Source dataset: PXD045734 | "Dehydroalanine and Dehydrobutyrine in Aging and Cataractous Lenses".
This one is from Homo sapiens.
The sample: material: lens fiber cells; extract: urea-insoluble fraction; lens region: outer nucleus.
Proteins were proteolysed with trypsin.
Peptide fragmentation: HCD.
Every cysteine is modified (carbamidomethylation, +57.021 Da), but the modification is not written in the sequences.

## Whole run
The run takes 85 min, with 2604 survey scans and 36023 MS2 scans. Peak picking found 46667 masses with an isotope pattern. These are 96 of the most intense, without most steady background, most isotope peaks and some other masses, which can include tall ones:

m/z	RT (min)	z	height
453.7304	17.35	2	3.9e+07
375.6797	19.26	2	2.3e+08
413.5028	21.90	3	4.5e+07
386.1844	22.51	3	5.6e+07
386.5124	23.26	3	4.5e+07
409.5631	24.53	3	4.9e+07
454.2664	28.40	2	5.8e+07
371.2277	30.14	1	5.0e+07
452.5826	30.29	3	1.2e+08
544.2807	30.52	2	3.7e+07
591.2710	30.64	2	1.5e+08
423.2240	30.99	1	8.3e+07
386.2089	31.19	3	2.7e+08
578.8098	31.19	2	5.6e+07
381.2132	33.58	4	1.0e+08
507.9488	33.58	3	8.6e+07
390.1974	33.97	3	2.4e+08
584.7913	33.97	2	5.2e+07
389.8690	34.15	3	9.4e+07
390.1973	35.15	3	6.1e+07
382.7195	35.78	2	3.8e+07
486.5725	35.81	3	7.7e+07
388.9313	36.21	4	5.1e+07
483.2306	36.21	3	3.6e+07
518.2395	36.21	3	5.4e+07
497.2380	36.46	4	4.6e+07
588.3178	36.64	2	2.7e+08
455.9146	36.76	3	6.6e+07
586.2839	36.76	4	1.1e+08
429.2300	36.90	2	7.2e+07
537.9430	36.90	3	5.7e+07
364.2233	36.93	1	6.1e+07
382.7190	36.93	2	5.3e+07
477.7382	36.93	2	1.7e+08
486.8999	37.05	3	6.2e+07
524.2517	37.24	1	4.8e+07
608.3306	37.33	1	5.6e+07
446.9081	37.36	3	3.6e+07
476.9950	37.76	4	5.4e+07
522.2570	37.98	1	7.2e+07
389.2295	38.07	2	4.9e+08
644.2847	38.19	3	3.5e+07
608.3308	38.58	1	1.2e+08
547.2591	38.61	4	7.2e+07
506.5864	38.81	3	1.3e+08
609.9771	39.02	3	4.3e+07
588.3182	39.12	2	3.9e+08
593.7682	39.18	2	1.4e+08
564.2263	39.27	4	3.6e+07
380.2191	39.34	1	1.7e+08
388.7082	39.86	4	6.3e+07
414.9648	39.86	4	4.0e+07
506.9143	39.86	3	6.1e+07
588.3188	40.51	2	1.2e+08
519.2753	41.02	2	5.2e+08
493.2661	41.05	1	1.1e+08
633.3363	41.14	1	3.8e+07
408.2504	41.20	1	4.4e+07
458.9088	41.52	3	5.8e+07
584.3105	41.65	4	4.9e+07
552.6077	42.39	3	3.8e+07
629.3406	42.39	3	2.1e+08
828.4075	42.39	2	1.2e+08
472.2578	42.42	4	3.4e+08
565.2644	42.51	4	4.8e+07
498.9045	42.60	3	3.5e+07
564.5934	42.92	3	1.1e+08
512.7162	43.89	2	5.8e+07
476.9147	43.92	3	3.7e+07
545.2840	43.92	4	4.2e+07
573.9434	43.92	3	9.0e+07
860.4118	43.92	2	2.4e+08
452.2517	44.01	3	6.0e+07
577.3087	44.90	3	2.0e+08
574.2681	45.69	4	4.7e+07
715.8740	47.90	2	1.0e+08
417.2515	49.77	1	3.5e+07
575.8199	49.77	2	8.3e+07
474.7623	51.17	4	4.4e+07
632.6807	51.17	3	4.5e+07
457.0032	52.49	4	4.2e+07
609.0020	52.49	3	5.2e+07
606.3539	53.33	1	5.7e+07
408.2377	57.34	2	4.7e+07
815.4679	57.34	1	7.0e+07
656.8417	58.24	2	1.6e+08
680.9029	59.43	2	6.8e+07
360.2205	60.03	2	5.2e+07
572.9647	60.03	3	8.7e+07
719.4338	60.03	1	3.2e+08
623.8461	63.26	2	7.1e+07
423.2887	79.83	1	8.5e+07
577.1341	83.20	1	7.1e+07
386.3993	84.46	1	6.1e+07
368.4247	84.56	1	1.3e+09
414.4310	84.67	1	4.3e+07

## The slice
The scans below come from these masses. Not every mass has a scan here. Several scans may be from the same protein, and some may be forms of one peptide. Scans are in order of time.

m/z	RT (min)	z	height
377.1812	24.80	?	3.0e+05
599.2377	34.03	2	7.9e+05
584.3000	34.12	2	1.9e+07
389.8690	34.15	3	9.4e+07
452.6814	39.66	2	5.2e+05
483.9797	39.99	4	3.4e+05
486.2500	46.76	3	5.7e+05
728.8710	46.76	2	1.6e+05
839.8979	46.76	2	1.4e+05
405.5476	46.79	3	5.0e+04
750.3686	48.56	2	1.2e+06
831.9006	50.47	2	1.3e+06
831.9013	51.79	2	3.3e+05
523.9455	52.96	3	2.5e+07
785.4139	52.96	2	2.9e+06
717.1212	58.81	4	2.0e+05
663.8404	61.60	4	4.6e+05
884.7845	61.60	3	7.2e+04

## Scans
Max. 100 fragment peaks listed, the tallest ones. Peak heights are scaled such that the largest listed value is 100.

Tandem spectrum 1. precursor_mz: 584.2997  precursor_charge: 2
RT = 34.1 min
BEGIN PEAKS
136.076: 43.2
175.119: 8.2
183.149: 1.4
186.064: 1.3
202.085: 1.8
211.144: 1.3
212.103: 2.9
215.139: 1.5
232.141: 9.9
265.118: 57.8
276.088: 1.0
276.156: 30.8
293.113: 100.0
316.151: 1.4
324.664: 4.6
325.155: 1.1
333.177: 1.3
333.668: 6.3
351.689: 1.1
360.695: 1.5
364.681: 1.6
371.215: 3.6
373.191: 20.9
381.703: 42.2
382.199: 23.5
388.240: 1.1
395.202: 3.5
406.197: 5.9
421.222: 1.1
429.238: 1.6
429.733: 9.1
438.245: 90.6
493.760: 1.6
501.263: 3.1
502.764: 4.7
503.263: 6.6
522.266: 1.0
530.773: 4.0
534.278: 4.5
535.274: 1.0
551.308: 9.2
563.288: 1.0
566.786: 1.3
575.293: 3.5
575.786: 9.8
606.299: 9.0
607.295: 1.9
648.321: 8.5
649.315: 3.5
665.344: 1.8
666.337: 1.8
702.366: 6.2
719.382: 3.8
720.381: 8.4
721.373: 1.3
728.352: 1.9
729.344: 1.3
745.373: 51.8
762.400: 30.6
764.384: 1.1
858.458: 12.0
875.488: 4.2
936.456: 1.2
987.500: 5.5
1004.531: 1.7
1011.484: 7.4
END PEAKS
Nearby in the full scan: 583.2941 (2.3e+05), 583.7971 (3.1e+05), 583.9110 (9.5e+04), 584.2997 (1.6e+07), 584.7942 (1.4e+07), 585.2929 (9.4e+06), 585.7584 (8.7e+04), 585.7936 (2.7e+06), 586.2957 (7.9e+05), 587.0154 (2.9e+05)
Fragment matches:
175.119 y1 +R
232.141 y2 +G
388.240 y3 +R
551.308 y4 +Y
276.156 y4 2+
665.344 y5 +N
333.177 y5 2+
762.400 y6 +P
381.703 y6 2+
875.488 y7 +L
438.245 y7 2+
1004.531 y8 +E
502.764 y8 2+
293.113 b2 +YE
406.197 b3 +L
936.456 b7
371.215 y3-NH3
534.278 y4-NH3
648.321 y5-NH3
324.664 y5-NH3 2+
745.373 y6-NH3
373.191 y6-NH3 2+
858.458 y7-NH3
429.733 y7-NH3 2+
987.500 y8-NH3
493.760 y8-H2O 2+
265.118 a2
575.293 prec-H2O 2+
575.786 prec-NH3 2+
183.149 internal LP-CO
211.144 internal LP
212.103 internal PN
136.076 imm(Y)
Peptide call: YELPNYRGR
Estimated probability: 99%

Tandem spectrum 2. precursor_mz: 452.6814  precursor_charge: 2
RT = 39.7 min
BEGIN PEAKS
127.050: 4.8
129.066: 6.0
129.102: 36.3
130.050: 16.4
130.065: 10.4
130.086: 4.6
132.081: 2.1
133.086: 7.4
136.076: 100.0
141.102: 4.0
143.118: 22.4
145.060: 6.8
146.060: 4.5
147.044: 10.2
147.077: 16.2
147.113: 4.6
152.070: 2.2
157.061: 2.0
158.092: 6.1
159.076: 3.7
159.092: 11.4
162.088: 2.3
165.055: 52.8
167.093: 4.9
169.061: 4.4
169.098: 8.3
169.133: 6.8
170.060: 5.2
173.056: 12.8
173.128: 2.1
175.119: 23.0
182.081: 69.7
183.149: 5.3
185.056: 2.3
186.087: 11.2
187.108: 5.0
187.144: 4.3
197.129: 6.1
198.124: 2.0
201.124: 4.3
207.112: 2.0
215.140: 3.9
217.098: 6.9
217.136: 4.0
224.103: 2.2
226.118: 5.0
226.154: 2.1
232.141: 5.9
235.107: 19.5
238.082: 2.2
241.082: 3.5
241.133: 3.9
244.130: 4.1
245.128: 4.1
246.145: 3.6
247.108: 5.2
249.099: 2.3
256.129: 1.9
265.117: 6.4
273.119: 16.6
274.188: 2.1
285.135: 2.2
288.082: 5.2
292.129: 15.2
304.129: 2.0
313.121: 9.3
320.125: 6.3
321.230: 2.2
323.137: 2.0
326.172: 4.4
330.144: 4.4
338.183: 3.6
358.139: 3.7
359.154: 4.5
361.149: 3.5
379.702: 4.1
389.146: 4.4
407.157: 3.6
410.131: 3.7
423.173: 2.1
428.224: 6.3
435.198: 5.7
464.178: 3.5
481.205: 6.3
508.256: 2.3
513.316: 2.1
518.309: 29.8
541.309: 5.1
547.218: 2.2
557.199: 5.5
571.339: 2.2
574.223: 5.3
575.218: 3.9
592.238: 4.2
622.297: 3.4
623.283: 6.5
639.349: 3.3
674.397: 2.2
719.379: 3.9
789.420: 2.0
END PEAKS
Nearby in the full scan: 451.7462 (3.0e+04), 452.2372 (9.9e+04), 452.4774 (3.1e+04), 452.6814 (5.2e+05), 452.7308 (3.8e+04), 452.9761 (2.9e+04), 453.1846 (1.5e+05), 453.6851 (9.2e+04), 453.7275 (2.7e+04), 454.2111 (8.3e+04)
Fragment matches:
182.081 y1 +Y
313.121 y2 +M
173.056 b2 +GD
320.125 b3 +F
407.157 b4 +S
464.178 b5 +G
592.238 b6 +Q
423.173 y3-H2O
389.146 b4-H2O
574.223 b6-H2O
145.060 a2
292.129 a3
273.119 internal SGQ
136.076 imm(Y)
Peptide call: GDFSGQMY
Estimated probability: 98%

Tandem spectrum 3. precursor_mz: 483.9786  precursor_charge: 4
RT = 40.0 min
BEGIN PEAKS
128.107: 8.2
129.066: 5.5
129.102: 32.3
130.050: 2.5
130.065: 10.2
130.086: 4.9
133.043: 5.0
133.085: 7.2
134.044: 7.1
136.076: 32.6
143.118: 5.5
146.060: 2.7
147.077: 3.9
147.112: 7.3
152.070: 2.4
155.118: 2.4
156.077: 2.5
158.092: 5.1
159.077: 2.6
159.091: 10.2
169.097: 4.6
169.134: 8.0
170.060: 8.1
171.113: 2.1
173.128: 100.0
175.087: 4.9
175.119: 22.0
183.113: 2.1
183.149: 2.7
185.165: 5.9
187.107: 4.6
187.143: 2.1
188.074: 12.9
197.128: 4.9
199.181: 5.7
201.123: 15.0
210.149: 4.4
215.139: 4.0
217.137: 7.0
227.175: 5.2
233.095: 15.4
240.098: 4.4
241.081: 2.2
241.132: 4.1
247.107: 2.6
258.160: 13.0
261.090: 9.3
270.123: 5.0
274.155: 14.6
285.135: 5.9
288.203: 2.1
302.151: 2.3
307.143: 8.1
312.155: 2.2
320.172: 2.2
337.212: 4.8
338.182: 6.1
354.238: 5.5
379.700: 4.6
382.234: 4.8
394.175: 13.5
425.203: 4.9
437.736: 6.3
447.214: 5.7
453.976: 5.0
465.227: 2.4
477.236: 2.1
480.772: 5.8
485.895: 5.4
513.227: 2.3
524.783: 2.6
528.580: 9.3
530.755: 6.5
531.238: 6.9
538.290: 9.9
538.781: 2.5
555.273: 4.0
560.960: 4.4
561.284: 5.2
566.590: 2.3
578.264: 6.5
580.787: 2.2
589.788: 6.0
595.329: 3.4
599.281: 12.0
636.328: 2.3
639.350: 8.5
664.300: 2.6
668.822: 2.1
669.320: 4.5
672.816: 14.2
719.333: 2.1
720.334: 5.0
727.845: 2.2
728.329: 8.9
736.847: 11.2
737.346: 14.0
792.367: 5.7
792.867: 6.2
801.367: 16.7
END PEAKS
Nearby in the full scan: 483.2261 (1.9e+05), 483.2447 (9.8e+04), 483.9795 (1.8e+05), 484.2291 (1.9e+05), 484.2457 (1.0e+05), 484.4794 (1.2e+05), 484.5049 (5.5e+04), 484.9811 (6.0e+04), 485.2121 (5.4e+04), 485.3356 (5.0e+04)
Fragment matches:
147.112 y1 +K
307.143 y2 +C
394.175 y3 +S
531.238 y4 +H
530.755 y8 2+
599.281 y9 2+ +H
672.816 y10 2+ +F
736.847 y11 2+ +Q
801.367 y12 2+ +E
578.264 y13 3+ +M
201.123 b2 +SI
129.102 y1-H2O
130.086 y1-NH3
513.227 y4-H2O
664.300 y10-NH3 2+
727.845 y11-H2O 2+
728.329 y11-NH3 2+
792.367 y12-H2O 2+
183.113 b2-H2O
173.128 a2
320.172 internal IHS-H2O
338.182 internal IHS
133.043 imm(C(cam))
737.346 y11 2+ isotope
792.867 y12-H2O 2+ isotope
Peptide call: SIMEQFHMREIHSCK
Estimated probability: 99%

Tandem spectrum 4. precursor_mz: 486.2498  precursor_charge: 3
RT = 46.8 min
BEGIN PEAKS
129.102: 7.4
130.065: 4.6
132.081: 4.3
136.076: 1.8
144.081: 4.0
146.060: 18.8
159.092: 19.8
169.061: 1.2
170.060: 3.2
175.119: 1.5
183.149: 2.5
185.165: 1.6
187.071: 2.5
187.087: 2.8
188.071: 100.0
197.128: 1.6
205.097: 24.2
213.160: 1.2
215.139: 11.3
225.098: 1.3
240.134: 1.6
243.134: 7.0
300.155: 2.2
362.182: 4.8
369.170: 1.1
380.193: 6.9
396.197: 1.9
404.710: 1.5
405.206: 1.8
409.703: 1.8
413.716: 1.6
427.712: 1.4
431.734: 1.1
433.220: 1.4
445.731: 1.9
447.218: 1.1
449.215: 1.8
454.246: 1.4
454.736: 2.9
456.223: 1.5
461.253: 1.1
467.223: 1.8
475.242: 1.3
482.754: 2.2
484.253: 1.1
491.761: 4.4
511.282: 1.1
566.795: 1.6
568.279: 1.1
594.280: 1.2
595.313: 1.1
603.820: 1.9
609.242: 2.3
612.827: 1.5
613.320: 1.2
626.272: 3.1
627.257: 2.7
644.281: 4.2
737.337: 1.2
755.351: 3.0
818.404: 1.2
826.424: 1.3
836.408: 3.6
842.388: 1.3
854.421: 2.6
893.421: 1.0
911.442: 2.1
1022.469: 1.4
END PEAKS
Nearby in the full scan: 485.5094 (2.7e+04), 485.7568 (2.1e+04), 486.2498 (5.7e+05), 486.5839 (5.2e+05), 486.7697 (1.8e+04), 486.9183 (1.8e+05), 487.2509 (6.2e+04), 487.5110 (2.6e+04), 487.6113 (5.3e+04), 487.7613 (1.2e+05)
Fragment matches:
205.097 y1 +W
243.134 b2 +EI
380.193 b3 +H
467.223 b4 +S
627.257 b5 +C
755.351 b6 +K
854.421 b7 +V
427.712 b7 2+
484.253 b8 2+ +L
187.087 y1-H2O
362.182 b3-H2O
449.215 b4-H2O
609.242 b5-H2O
737.337 b6-H2O
369.170 b6-H2O 2+
836.408 b7-H2O
568.279 b10-H2O 2+
215.139 a2
826.424 a7
300.155 internal LEG
159.092 imm(W)
Peptide call: EIHSCKVLEGVW
Estimated probability: 99%

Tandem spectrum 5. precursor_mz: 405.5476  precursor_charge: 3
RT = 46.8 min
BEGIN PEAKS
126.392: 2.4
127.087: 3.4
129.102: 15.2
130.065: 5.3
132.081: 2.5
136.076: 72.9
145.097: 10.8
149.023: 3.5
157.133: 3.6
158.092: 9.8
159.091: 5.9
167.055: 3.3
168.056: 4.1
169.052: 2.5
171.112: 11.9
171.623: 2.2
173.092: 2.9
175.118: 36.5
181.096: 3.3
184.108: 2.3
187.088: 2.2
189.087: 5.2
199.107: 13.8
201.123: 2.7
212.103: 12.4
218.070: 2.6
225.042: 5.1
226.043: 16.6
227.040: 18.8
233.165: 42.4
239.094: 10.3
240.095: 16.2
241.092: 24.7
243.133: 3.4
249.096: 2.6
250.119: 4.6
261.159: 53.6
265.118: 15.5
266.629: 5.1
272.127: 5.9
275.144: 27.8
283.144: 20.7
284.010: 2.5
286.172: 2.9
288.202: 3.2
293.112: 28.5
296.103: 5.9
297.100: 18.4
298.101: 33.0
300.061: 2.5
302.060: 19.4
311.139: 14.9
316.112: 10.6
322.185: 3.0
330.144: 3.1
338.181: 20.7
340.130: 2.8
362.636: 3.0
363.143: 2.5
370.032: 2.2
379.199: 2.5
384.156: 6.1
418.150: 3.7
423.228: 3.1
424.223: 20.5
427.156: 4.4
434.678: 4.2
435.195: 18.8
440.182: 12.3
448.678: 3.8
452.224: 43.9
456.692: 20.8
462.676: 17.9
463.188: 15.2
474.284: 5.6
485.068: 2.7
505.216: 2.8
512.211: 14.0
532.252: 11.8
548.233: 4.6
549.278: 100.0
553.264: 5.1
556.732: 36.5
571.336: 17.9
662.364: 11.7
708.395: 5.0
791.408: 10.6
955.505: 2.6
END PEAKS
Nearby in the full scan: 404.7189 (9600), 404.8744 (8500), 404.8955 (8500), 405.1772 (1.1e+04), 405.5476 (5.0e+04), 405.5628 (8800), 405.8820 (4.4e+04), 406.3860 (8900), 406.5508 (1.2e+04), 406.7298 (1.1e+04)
Fragment matches:
175.118 y1 +R
338.181 y2 +Y
452.224 y3 +N
549.278 y4 +P
275.144 y4 2+
662.364 y5 +L
791.408 y6 +E
261.159 b2 +IF
424.223 b3 +Y
553.264 b4 +E
158.092 y1-NH3
435.195 y3-NH3
532.252 y4-NH3
266.629 y4-NH3 2+
233.165 a2
184.108 internal PN-CO
212.103 internal PN
243.133 internal EL
265.118 internal YE-CO
283.144 internal FY-CO
293.112 internal YE
311.139 internal FY
440.182 internal FYE
136.076 imm(Y)
Peptide call: IFYELPNYR
Estimated probability: 99%

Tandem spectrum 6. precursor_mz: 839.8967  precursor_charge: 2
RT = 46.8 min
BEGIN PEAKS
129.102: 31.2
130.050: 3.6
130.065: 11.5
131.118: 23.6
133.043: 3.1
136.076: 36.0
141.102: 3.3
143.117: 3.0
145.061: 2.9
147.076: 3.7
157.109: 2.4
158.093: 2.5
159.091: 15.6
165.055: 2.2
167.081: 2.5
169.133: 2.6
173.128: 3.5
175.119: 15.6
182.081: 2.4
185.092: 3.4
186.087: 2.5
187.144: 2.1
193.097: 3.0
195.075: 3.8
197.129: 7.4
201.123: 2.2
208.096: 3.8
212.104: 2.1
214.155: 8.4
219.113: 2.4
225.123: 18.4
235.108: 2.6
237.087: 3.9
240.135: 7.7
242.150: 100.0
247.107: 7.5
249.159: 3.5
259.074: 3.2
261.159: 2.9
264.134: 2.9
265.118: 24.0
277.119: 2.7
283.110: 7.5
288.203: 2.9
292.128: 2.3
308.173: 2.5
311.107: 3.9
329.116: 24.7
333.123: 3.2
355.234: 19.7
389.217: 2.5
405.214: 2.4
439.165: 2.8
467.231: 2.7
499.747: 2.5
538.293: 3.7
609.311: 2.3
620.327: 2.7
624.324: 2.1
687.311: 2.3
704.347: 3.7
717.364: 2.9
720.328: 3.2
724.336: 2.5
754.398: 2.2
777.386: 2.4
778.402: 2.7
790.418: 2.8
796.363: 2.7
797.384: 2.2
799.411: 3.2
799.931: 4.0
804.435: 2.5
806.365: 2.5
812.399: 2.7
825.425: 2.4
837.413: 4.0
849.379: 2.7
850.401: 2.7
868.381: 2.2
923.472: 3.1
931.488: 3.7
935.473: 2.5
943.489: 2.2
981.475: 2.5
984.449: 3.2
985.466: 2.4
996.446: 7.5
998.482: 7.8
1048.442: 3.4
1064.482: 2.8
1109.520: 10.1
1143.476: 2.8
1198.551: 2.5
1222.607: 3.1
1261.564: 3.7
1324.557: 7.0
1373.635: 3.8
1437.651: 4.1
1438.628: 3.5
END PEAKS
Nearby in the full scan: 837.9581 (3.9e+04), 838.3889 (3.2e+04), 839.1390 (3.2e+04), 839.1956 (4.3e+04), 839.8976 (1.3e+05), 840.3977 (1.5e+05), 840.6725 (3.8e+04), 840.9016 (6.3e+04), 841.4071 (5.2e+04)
Fragment matches:
182.081 y1 +Y
329.116 y2 +M[+15.9949]
1048.442 y9
1324.557 y11 +FE
242.150 b2 +IQ
355.234 b3 +I
931.488 b8
1222.607 b11 +FSG
265.118 y2-CH4SO
311.107 y2-H2O
439.165 y3-H2O
1373.635 y12-CH4SO
225.123 b2-NH3
214.155 a2
292.128 internal FSG
333.123 internal GQM[+15.9949]
389.217 internal QIF
405.214 internal FEK
136.076 imm(Y)
Peptide call: IQIFEKGDFSGQM[+15.9949]Y
Estimated probability: 99%

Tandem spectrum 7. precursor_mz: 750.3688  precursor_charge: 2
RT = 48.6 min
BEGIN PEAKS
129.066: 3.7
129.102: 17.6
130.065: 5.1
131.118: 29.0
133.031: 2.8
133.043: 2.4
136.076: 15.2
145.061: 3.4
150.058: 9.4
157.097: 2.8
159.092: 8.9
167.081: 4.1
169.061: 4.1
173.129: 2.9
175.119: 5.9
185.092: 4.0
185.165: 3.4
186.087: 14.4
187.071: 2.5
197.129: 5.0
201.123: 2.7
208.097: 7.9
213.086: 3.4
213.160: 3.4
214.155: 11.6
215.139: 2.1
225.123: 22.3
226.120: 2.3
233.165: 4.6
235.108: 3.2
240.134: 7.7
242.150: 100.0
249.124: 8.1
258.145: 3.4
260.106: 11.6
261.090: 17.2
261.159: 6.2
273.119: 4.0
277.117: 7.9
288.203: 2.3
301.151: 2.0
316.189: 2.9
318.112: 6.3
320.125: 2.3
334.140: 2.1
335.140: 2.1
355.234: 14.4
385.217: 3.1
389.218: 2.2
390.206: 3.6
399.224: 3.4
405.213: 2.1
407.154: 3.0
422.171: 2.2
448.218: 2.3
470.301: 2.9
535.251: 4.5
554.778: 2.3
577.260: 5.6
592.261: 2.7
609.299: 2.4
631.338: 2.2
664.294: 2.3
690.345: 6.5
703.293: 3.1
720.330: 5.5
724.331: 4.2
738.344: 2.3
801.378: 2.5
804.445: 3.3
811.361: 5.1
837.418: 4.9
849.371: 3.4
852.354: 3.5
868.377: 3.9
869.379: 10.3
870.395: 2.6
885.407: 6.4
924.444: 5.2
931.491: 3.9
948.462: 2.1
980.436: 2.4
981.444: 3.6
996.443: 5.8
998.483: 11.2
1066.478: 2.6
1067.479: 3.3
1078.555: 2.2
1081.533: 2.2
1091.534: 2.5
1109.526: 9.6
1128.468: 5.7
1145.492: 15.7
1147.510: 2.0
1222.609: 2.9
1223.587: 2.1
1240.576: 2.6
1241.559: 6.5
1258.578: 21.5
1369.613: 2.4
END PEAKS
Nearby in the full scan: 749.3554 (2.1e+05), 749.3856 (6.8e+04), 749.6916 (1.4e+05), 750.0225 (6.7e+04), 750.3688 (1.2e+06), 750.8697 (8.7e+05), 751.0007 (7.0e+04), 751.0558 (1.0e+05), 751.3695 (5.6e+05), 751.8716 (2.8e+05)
Against scan 6, this peptide measures about 179.06 Da lighter. Recurring here: scan 6's b2, b3, b8 and b11. Moved by the same mass: that scan's y2 to 150.058 (y1 here), y9 to 869.379 (y8 here), y11 to 1145.492 (y10 here).
Fragment matches:
150.058 y1 +M
335.140 y3 +GQ
422.171 y4 +S
869.379 y8
1145.492 y10 +FE
1258.578 y11 +I
242.150 b2 +IQ
355.234 b3 +I
931.491 b8
1078.555 b9 +F
1222.609 b11 +SG
260.106 y2-H2O
261.090 y2-NH3
318.112 y3-NH3
852.354 y8-NH3
1128.468 y10-NH3
1240.576 y11-H2O
1241.559 y11-NH3
1369.613 y12-NH3
225.123 b2-NH3
214.155 a2
145.061 internal SG
186.087 internal GQ
233.165 internal IF-CO
235.108 internal FS
240.134 internal EK-H2O
249.124 internal FE-CO
258.145 internal EK
261.159 internal IF
273.119 internal SGQ
277.117 internal FE
301.151 internal KGD
320.125 internal GDF
389.218 internal QIF
405.213 internal FEK
407.154 internal GDFS
448.218 internal KGDF
Peptide call: IQIFEKGDFSGQM
Estimated probability: 99%

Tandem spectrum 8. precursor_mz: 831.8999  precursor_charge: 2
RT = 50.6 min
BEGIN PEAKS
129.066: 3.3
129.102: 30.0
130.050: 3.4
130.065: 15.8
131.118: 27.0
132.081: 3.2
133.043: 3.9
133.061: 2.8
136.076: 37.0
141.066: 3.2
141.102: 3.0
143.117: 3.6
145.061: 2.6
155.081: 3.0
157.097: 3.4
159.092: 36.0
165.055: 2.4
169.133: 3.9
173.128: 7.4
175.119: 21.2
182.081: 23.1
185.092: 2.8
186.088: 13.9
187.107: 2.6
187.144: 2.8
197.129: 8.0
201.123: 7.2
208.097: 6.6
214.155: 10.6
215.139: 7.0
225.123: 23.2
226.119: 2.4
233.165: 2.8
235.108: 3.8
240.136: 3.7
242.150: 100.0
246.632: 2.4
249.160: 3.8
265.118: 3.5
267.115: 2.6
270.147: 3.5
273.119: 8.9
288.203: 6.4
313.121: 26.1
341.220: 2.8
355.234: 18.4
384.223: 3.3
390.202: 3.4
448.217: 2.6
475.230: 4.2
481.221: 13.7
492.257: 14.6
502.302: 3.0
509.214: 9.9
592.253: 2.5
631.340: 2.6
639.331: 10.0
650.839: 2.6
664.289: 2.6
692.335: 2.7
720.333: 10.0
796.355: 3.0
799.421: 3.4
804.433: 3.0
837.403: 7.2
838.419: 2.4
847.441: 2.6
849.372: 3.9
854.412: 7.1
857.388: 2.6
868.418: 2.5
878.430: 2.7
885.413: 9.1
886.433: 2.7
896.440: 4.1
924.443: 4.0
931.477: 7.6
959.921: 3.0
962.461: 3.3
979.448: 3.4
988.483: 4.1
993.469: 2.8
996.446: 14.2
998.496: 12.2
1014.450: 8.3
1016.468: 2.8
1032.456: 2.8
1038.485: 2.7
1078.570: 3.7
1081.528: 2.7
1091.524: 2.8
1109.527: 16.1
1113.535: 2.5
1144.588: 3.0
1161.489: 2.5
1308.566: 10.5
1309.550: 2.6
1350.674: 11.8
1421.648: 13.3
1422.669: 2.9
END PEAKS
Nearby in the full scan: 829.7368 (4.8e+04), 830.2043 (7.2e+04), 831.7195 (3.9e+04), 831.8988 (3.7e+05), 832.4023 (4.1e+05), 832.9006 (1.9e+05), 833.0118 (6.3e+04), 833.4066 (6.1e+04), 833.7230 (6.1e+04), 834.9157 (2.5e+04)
Relative to scan 6, the neutral mass is about 15.99 Da lighter. Shared peaks include that scan's b2, b3, b8 and y1. Moved by the same mass: that scan's y2 to 313.121, y9 to 1032.456, y11 to 1308.566.
Fragment matches:
182.081 y1 +Y
313.121 y2 +M
1032.456 y9
1161.489 y10 +E
1308.566 y11 +F
1421.648 y12 +I
242.150 b2 +IQ
355.234 b3 +I
502.302 b4 +F
631.340 b5 +E
931.477 b8 +KGD
1078.570 b9 +F
1350.674 b12 +SGQ
1014.450 y9-H2O
225.123 b2-NH3
799.421 b7-NH3
214.155 a2
273.119 internal SGQ
390.202 internal IFE
448.217 internal KGDF
136.076 imm(Y)
Peptide call: IQIFEKGDFSGQMY
Estimated probability: 99%

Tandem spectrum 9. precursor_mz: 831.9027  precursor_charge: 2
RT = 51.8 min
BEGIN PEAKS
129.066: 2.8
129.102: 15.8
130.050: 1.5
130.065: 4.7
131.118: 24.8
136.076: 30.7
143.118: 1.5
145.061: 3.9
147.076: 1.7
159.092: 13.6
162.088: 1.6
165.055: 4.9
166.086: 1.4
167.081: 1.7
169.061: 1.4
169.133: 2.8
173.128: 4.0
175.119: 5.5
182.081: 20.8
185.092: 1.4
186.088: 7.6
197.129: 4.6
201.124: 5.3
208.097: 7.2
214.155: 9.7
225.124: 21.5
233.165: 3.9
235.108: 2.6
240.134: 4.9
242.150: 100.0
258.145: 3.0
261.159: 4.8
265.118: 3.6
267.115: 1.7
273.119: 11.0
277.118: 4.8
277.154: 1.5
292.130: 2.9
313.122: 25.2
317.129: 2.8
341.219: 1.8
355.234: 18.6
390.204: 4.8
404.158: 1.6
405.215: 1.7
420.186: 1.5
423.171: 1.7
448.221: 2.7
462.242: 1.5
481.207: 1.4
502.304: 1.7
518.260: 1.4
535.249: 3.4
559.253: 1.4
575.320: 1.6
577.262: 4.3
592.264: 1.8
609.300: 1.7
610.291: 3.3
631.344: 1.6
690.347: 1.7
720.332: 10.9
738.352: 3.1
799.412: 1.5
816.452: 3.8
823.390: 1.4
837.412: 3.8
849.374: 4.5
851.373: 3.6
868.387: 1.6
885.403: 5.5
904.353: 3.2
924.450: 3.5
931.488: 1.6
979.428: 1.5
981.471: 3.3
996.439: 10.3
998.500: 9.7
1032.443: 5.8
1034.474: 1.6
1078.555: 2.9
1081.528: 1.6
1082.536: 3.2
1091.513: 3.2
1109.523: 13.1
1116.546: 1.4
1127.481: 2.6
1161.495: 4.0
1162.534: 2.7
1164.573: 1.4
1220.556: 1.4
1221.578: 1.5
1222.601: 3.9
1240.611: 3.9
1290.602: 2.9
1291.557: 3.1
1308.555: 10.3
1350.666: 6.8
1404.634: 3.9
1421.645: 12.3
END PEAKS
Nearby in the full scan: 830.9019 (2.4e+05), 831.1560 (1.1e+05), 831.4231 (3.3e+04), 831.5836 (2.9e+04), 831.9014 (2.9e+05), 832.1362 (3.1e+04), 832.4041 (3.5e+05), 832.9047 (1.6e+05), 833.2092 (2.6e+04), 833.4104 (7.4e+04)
Same precursor as scan 8. The peaks in common include scan 8's b9, b12, y1, y2, y9, y10, y11 and y12.
Fragment matches:
182.081 y1 +Y
313.122 y2 +M
904.353 y8
1032.443 y9 +K
1161.495 y10 +E
1308.555 y11 +F
1421.645 y12 +I
242.150 b2 +IQ
355.234 b3 +I
502.304 b4 +F
631.344 b5 +E
816.452 b7 +KG
931.488 b8 +D
1078.555 b9 +F
1222.601 b11 +SG
1350.666 b12 +Q
423.171 y3-H2O
225.124 b2-NH3
214.155 a2
823.390 prec-NH3 2+
145.061 internal SG
186.088 internal GQ
233.165 internal IF-CO
235.108 internal FS
240.134 internal EK-H2O
258.145 internal EK
261.159 internal IF
273.119 internal SGQ
277.118 internal FE
292.130 internal FSG
317.129 internal GQM
390.204 internal IFE
404.158 internal SGQM
405.215 internal FEK
420.186 internal FSGQ
448.221 internal KGDF
518.260 internal QIFE
136.076 imm(Y)
Peptide call: IQIFEKGDFSGQMY
Estimated probability: 99%

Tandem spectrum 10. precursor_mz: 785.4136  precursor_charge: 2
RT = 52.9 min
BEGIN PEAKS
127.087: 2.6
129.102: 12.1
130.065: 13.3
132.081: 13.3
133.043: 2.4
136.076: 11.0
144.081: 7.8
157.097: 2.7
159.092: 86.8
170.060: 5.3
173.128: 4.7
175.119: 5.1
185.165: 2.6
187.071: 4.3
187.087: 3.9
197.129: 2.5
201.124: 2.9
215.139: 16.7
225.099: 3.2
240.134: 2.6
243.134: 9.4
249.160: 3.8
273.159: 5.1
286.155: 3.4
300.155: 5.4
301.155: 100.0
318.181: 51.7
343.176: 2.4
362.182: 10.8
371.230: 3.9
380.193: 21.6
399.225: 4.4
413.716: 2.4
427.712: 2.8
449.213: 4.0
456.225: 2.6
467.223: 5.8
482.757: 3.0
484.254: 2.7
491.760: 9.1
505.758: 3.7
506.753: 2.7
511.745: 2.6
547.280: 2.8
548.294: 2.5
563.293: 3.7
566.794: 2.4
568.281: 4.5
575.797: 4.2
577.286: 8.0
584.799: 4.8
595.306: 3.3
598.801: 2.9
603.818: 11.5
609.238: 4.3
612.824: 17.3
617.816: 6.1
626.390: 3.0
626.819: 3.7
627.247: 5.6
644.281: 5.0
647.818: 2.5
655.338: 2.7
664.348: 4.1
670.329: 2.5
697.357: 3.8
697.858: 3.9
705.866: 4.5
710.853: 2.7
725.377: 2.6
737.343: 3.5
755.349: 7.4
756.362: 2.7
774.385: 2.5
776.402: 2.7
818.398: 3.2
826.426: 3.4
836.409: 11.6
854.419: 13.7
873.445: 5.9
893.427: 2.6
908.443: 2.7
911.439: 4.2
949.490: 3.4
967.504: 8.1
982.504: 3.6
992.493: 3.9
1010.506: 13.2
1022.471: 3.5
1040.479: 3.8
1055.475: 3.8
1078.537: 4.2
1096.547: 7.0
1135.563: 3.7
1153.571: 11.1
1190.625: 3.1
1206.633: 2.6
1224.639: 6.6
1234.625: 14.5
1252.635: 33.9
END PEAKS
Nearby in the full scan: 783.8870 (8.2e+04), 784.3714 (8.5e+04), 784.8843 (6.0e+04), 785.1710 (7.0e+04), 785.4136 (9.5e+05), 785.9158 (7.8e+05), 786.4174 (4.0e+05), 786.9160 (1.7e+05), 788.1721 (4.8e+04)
Compared with scan 4, the neutral mass is about 113.09 Da heavier. Shared peaks include scan 4's b2, b3, b4, b6, b7, b7 2+ and b8 2+. Shifted by that mass: that scan's y1 to 318.181 (y2 here).
Fragment matches:
318.181 y2 +WI
1190.625 y10
664.348 y11 2+ +H
243.134 b2 +EI
380.193 b3 +H
467.223 b4 +S
755.349 b6 +CK
854.419 b7 +V
427.712 b7 2+
967.504 b8 +L
484.254 b8 2+
1096.547 b9 +E
1153.571 b10 +G
577.286 b10 2+
1252.635 b11 +V
626.819 b11 2+
655.338 y11-H2O 2+
362.182 b3-H2O
449.213 b4-H2O
609.238 b5-H2O
737.343 b6-H2O
836.409 b7-H2O
949.490 b8-H2O
1078.537 b9-H2O
1135.563 b10-H2O
568.281 b10-H2O 2+
1234.625 b11-H2O
617.816 b11-H2O 2+
710.853 b12-H2O 2+
215.139 a2
826.426 a7
1224.639 a11
776.402 prec-H2O 2+
129.102 internal GV-CO
157.097 internal GV
187.071 internal EG
225.099 internal HS
286.155 internal VW
300.155 internal LEG
343.176 internal GVW
399.225 internal VLEG
133.043 imm(C(cam))
159.092 imm(W)
Peptide call: EIHSCKVLEGVWI
Estimated probability: 99%

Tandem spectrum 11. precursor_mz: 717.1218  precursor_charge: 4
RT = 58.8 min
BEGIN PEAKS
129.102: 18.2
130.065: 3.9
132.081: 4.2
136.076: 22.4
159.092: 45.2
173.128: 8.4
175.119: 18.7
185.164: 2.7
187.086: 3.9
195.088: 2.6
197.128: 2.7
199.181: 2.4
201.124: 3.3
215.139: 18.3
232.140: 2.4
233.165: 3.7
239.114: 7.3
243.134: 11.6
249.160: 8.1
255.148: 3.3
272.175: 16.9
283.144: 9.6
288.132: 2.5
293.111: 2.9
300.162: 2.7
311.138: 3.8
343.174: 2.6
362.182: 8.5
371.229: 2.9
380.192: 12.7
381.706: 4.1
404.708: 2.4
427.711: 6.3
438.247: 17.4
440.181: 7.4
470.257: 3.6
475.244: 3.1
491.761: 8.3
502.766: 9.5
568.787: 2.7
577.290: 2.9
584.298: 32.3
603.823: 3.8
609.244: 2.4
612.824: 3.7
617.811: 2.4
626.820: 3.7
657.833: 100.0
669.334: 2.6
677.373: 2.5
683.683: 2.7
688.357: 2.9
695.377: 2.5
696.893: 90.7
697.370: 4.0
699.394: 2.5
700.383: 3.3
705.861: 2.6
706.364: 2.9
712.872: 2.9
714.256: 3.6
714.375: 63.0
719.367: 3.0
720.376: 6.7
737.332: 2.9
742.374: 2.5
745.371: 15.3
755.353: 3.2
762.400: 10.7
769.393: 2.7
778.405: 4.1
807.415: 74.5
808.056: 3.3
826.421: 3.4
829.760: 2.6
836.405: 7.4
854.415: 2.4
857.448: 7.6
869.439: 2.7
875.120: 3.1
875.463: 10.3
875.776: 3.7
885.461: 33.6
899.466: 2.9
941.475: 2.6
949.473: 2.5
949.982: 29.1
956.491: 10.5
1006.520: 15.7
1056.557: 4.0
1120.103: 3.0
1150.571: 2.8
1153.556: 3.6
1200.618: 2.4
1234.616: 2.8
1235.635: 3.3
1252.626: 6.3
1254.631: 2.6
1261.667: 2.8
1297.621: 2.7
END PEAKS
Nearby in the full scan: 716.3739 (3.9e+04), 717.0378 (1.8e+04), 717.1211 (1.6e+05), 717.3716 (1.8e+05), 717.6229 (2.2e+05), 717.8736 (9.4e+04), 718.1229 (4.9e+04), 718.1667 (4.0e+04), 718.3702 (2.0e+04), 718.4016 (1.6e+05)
Compared with scan 10, this peptide measures about 1295.65 Da heavier. Shared peaks include scan 10's b3, b6, b7, b7 2+, b10, b10 2+, b11 and b11 2+.
Fragment matches:
175.119 y1 +R
232.140 y2 +G
762.400 y6
381.706 y6 2+
438.247 y7 2+ +L
502.766 y8 2+ +E
584.298 y9 2+ +Y
657.833 y10 2+ +F
714.375 y11 2+ +I
807.415 y12 2+ +W
885.461 y14 2+ +GV
949.982 y15 2+ +E
1006.520 y16 2+ +L
1120.103 y18 2+ +KV
875.120 y21 3+ +HSC
243.134 b2 +EI
380.192 b3 +H
755.353 b6 +SCK
854.415 b7 +V
427.711 b7 2+
1153.556 b10 +LEG
577.290 b10 2+
1252.626 b11 +V
626.820 b11 2+
745.371 y6-NH3
1150.571 y9-NH3
1297.621 y10-NH3
705.861 y11-NH3 2+
941.475 y15-NH3 2+
362.182 b3-H2O
609.244 b5-H2O
737.332 b6-H2O
836.405 b7-H2O
475.244 b8-H2O 2+
1234.616 b11-H2O
617.811 b11-H2O 2+
215.139 a2
826.421 a7
283.144 internal FY-CO
293.111 internal YE
311.138 internal FY
343.174 internal GVW
440.181 internal FYE
136.076 imm(Y)
159.092 imm(W)
706.364 y11-NH3 2+ isotope
Peptide call: EIHSCKVLEGVWIFYELPNYRGR
Estimated probability: 99%

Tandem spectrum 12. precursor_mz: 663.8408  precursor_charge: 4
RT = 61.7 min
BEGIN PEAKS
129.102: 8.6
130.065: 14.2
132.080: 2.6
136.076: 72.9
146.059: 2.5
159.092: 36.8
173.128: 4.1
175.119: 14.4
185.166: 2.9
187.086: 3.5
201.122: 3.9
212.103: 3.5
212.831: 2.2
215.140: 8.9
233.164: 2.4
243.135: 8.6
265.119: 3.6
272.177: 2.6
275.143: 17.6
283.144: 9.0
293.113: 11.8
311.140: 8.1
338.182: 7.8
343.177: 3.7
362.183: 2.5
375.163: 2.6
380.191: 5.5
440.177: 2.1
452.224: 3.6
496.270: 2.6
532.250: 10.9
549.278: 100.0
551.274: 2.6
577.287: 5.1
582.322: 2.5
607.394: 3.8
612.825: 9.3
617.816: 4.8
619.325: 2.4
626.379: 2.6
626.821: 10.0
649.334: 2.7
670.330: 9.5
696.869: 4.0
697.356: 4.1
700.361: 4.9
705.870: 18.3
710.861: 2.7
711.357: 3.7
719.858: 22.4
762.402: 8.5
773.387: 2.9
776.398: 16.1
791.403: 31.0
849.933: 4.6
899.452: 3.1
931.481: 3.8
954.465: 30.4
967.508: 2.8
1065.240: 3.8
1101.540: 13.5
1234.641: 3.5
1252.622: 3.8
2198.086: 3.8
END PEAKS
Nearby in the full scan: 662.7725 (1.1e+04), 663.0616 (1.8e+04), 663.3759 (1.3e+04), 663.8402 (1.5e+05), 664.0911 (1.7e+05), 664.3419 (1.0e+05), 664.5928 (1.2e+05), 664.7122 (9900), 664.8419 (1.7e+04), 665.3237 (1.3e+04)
Relative to scan 11, this peptide measures about 213.12 Da lighter. Shared peaks include scan 11's b2, b3, b10 2+, b11, b11 2+ and y1. Moved by the same mass, divided by the ion's charge: scan 11's y6 to 549.278 (y4 here), y6 2+ to 275.143 (y4 2+ here), y10 2+ to 551.274 (y8 2+ here).
Fragment matches:
175.119 y1 +R
338.182 y2 +Y
452.224 y3 +N
549.278 y4 +P
275.143 y4 2+
791.403 y6 +EL
954.465 y7 +Y
1101.540 y8 +F
551.274 y8 2+
243.135 b2 +EI
380.191 b3 +H
967.508 b8
577.287 b10 2+ +EG
1252.622 b11 +V
626.821 b11 2+
719.858 b12 2+ +W
776.398 b13 2+ +I
849.933 b14 2+ +F
931.481 b15 2+ +Y
532.250 y4-NH3
773.387 y6-H2O
362.183 b3-H2O
1234.641 b11-H2O
617.816 b11-H2O 2+
710.861 b12-H2O 2+
711.357 b12-NH3 2+
215.140 a2
212.103 internal PN
265.119 internal YE-CO
283.144 internal FY-CO
293.113 internal YE
311.140 internal FY
343.177 internal GVW
375.163 internal PNY
136.076 imm(Y)
159.092 imm(W)
Peptide call: EIHSCKVLEGVWIFYELPNYR
Estimated probability: 99%

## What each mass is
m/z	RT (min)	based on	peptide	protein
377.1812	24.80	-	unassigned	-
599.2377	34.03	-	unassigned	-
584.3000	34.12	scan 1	YELPNYRGR	CRYGS (or a close relative)
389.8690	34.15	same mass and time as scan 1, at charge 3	YELPNYRGR	CRYGS (or a close relative)
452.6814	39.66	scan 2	GDFSGQMY	CRYGS
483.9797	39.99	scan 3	SIMEQFHMREIHSCK	CRYGS
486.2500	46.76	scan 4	EIHSCKVLEGVW	CRYGS
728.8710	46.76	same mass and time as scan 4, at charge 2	EIHSCKVLEGVW	CRYGS
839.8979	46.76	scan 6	IQIFEKGDFSGQM[+15.9949]Y	CRYGS
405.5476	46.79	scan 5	IFYELPNYR	CRYGS
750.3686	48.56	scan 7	IQIFEKGDFSGQM	CRYGS
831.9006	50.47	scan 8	IQIFEKGDFSGQMY	CRYGS
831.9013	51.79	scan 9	IQIFEKGDFSGQMY	CRYGS
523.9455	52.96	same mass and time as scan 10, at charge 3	EIHSCKVLEGVWI	CRYGS
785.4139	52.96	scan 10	EIHSCKVLEGVWI	CRYGS
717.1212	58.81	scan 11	EIHSCKVLEGVWIFYELPNYRGR	CRYGS
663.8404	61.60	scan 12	EIHSCKVLEGVWIFYELPNYR	CRYGS
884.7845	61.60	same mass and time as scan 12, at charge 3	EIHSCKVLEGVWIFYELPNYR	CRYGS

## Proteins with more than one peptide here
- Scans 1, 2, 3, 4, 5, 6, 7, 8, 9, 10, 11 and 12: 10 peptides of Gamma-crystallin S (CRYGS, P22914). These scans cover residues 96-109 and 117-148 of its 178 residues. 1 of the peptides could also come from a close relative.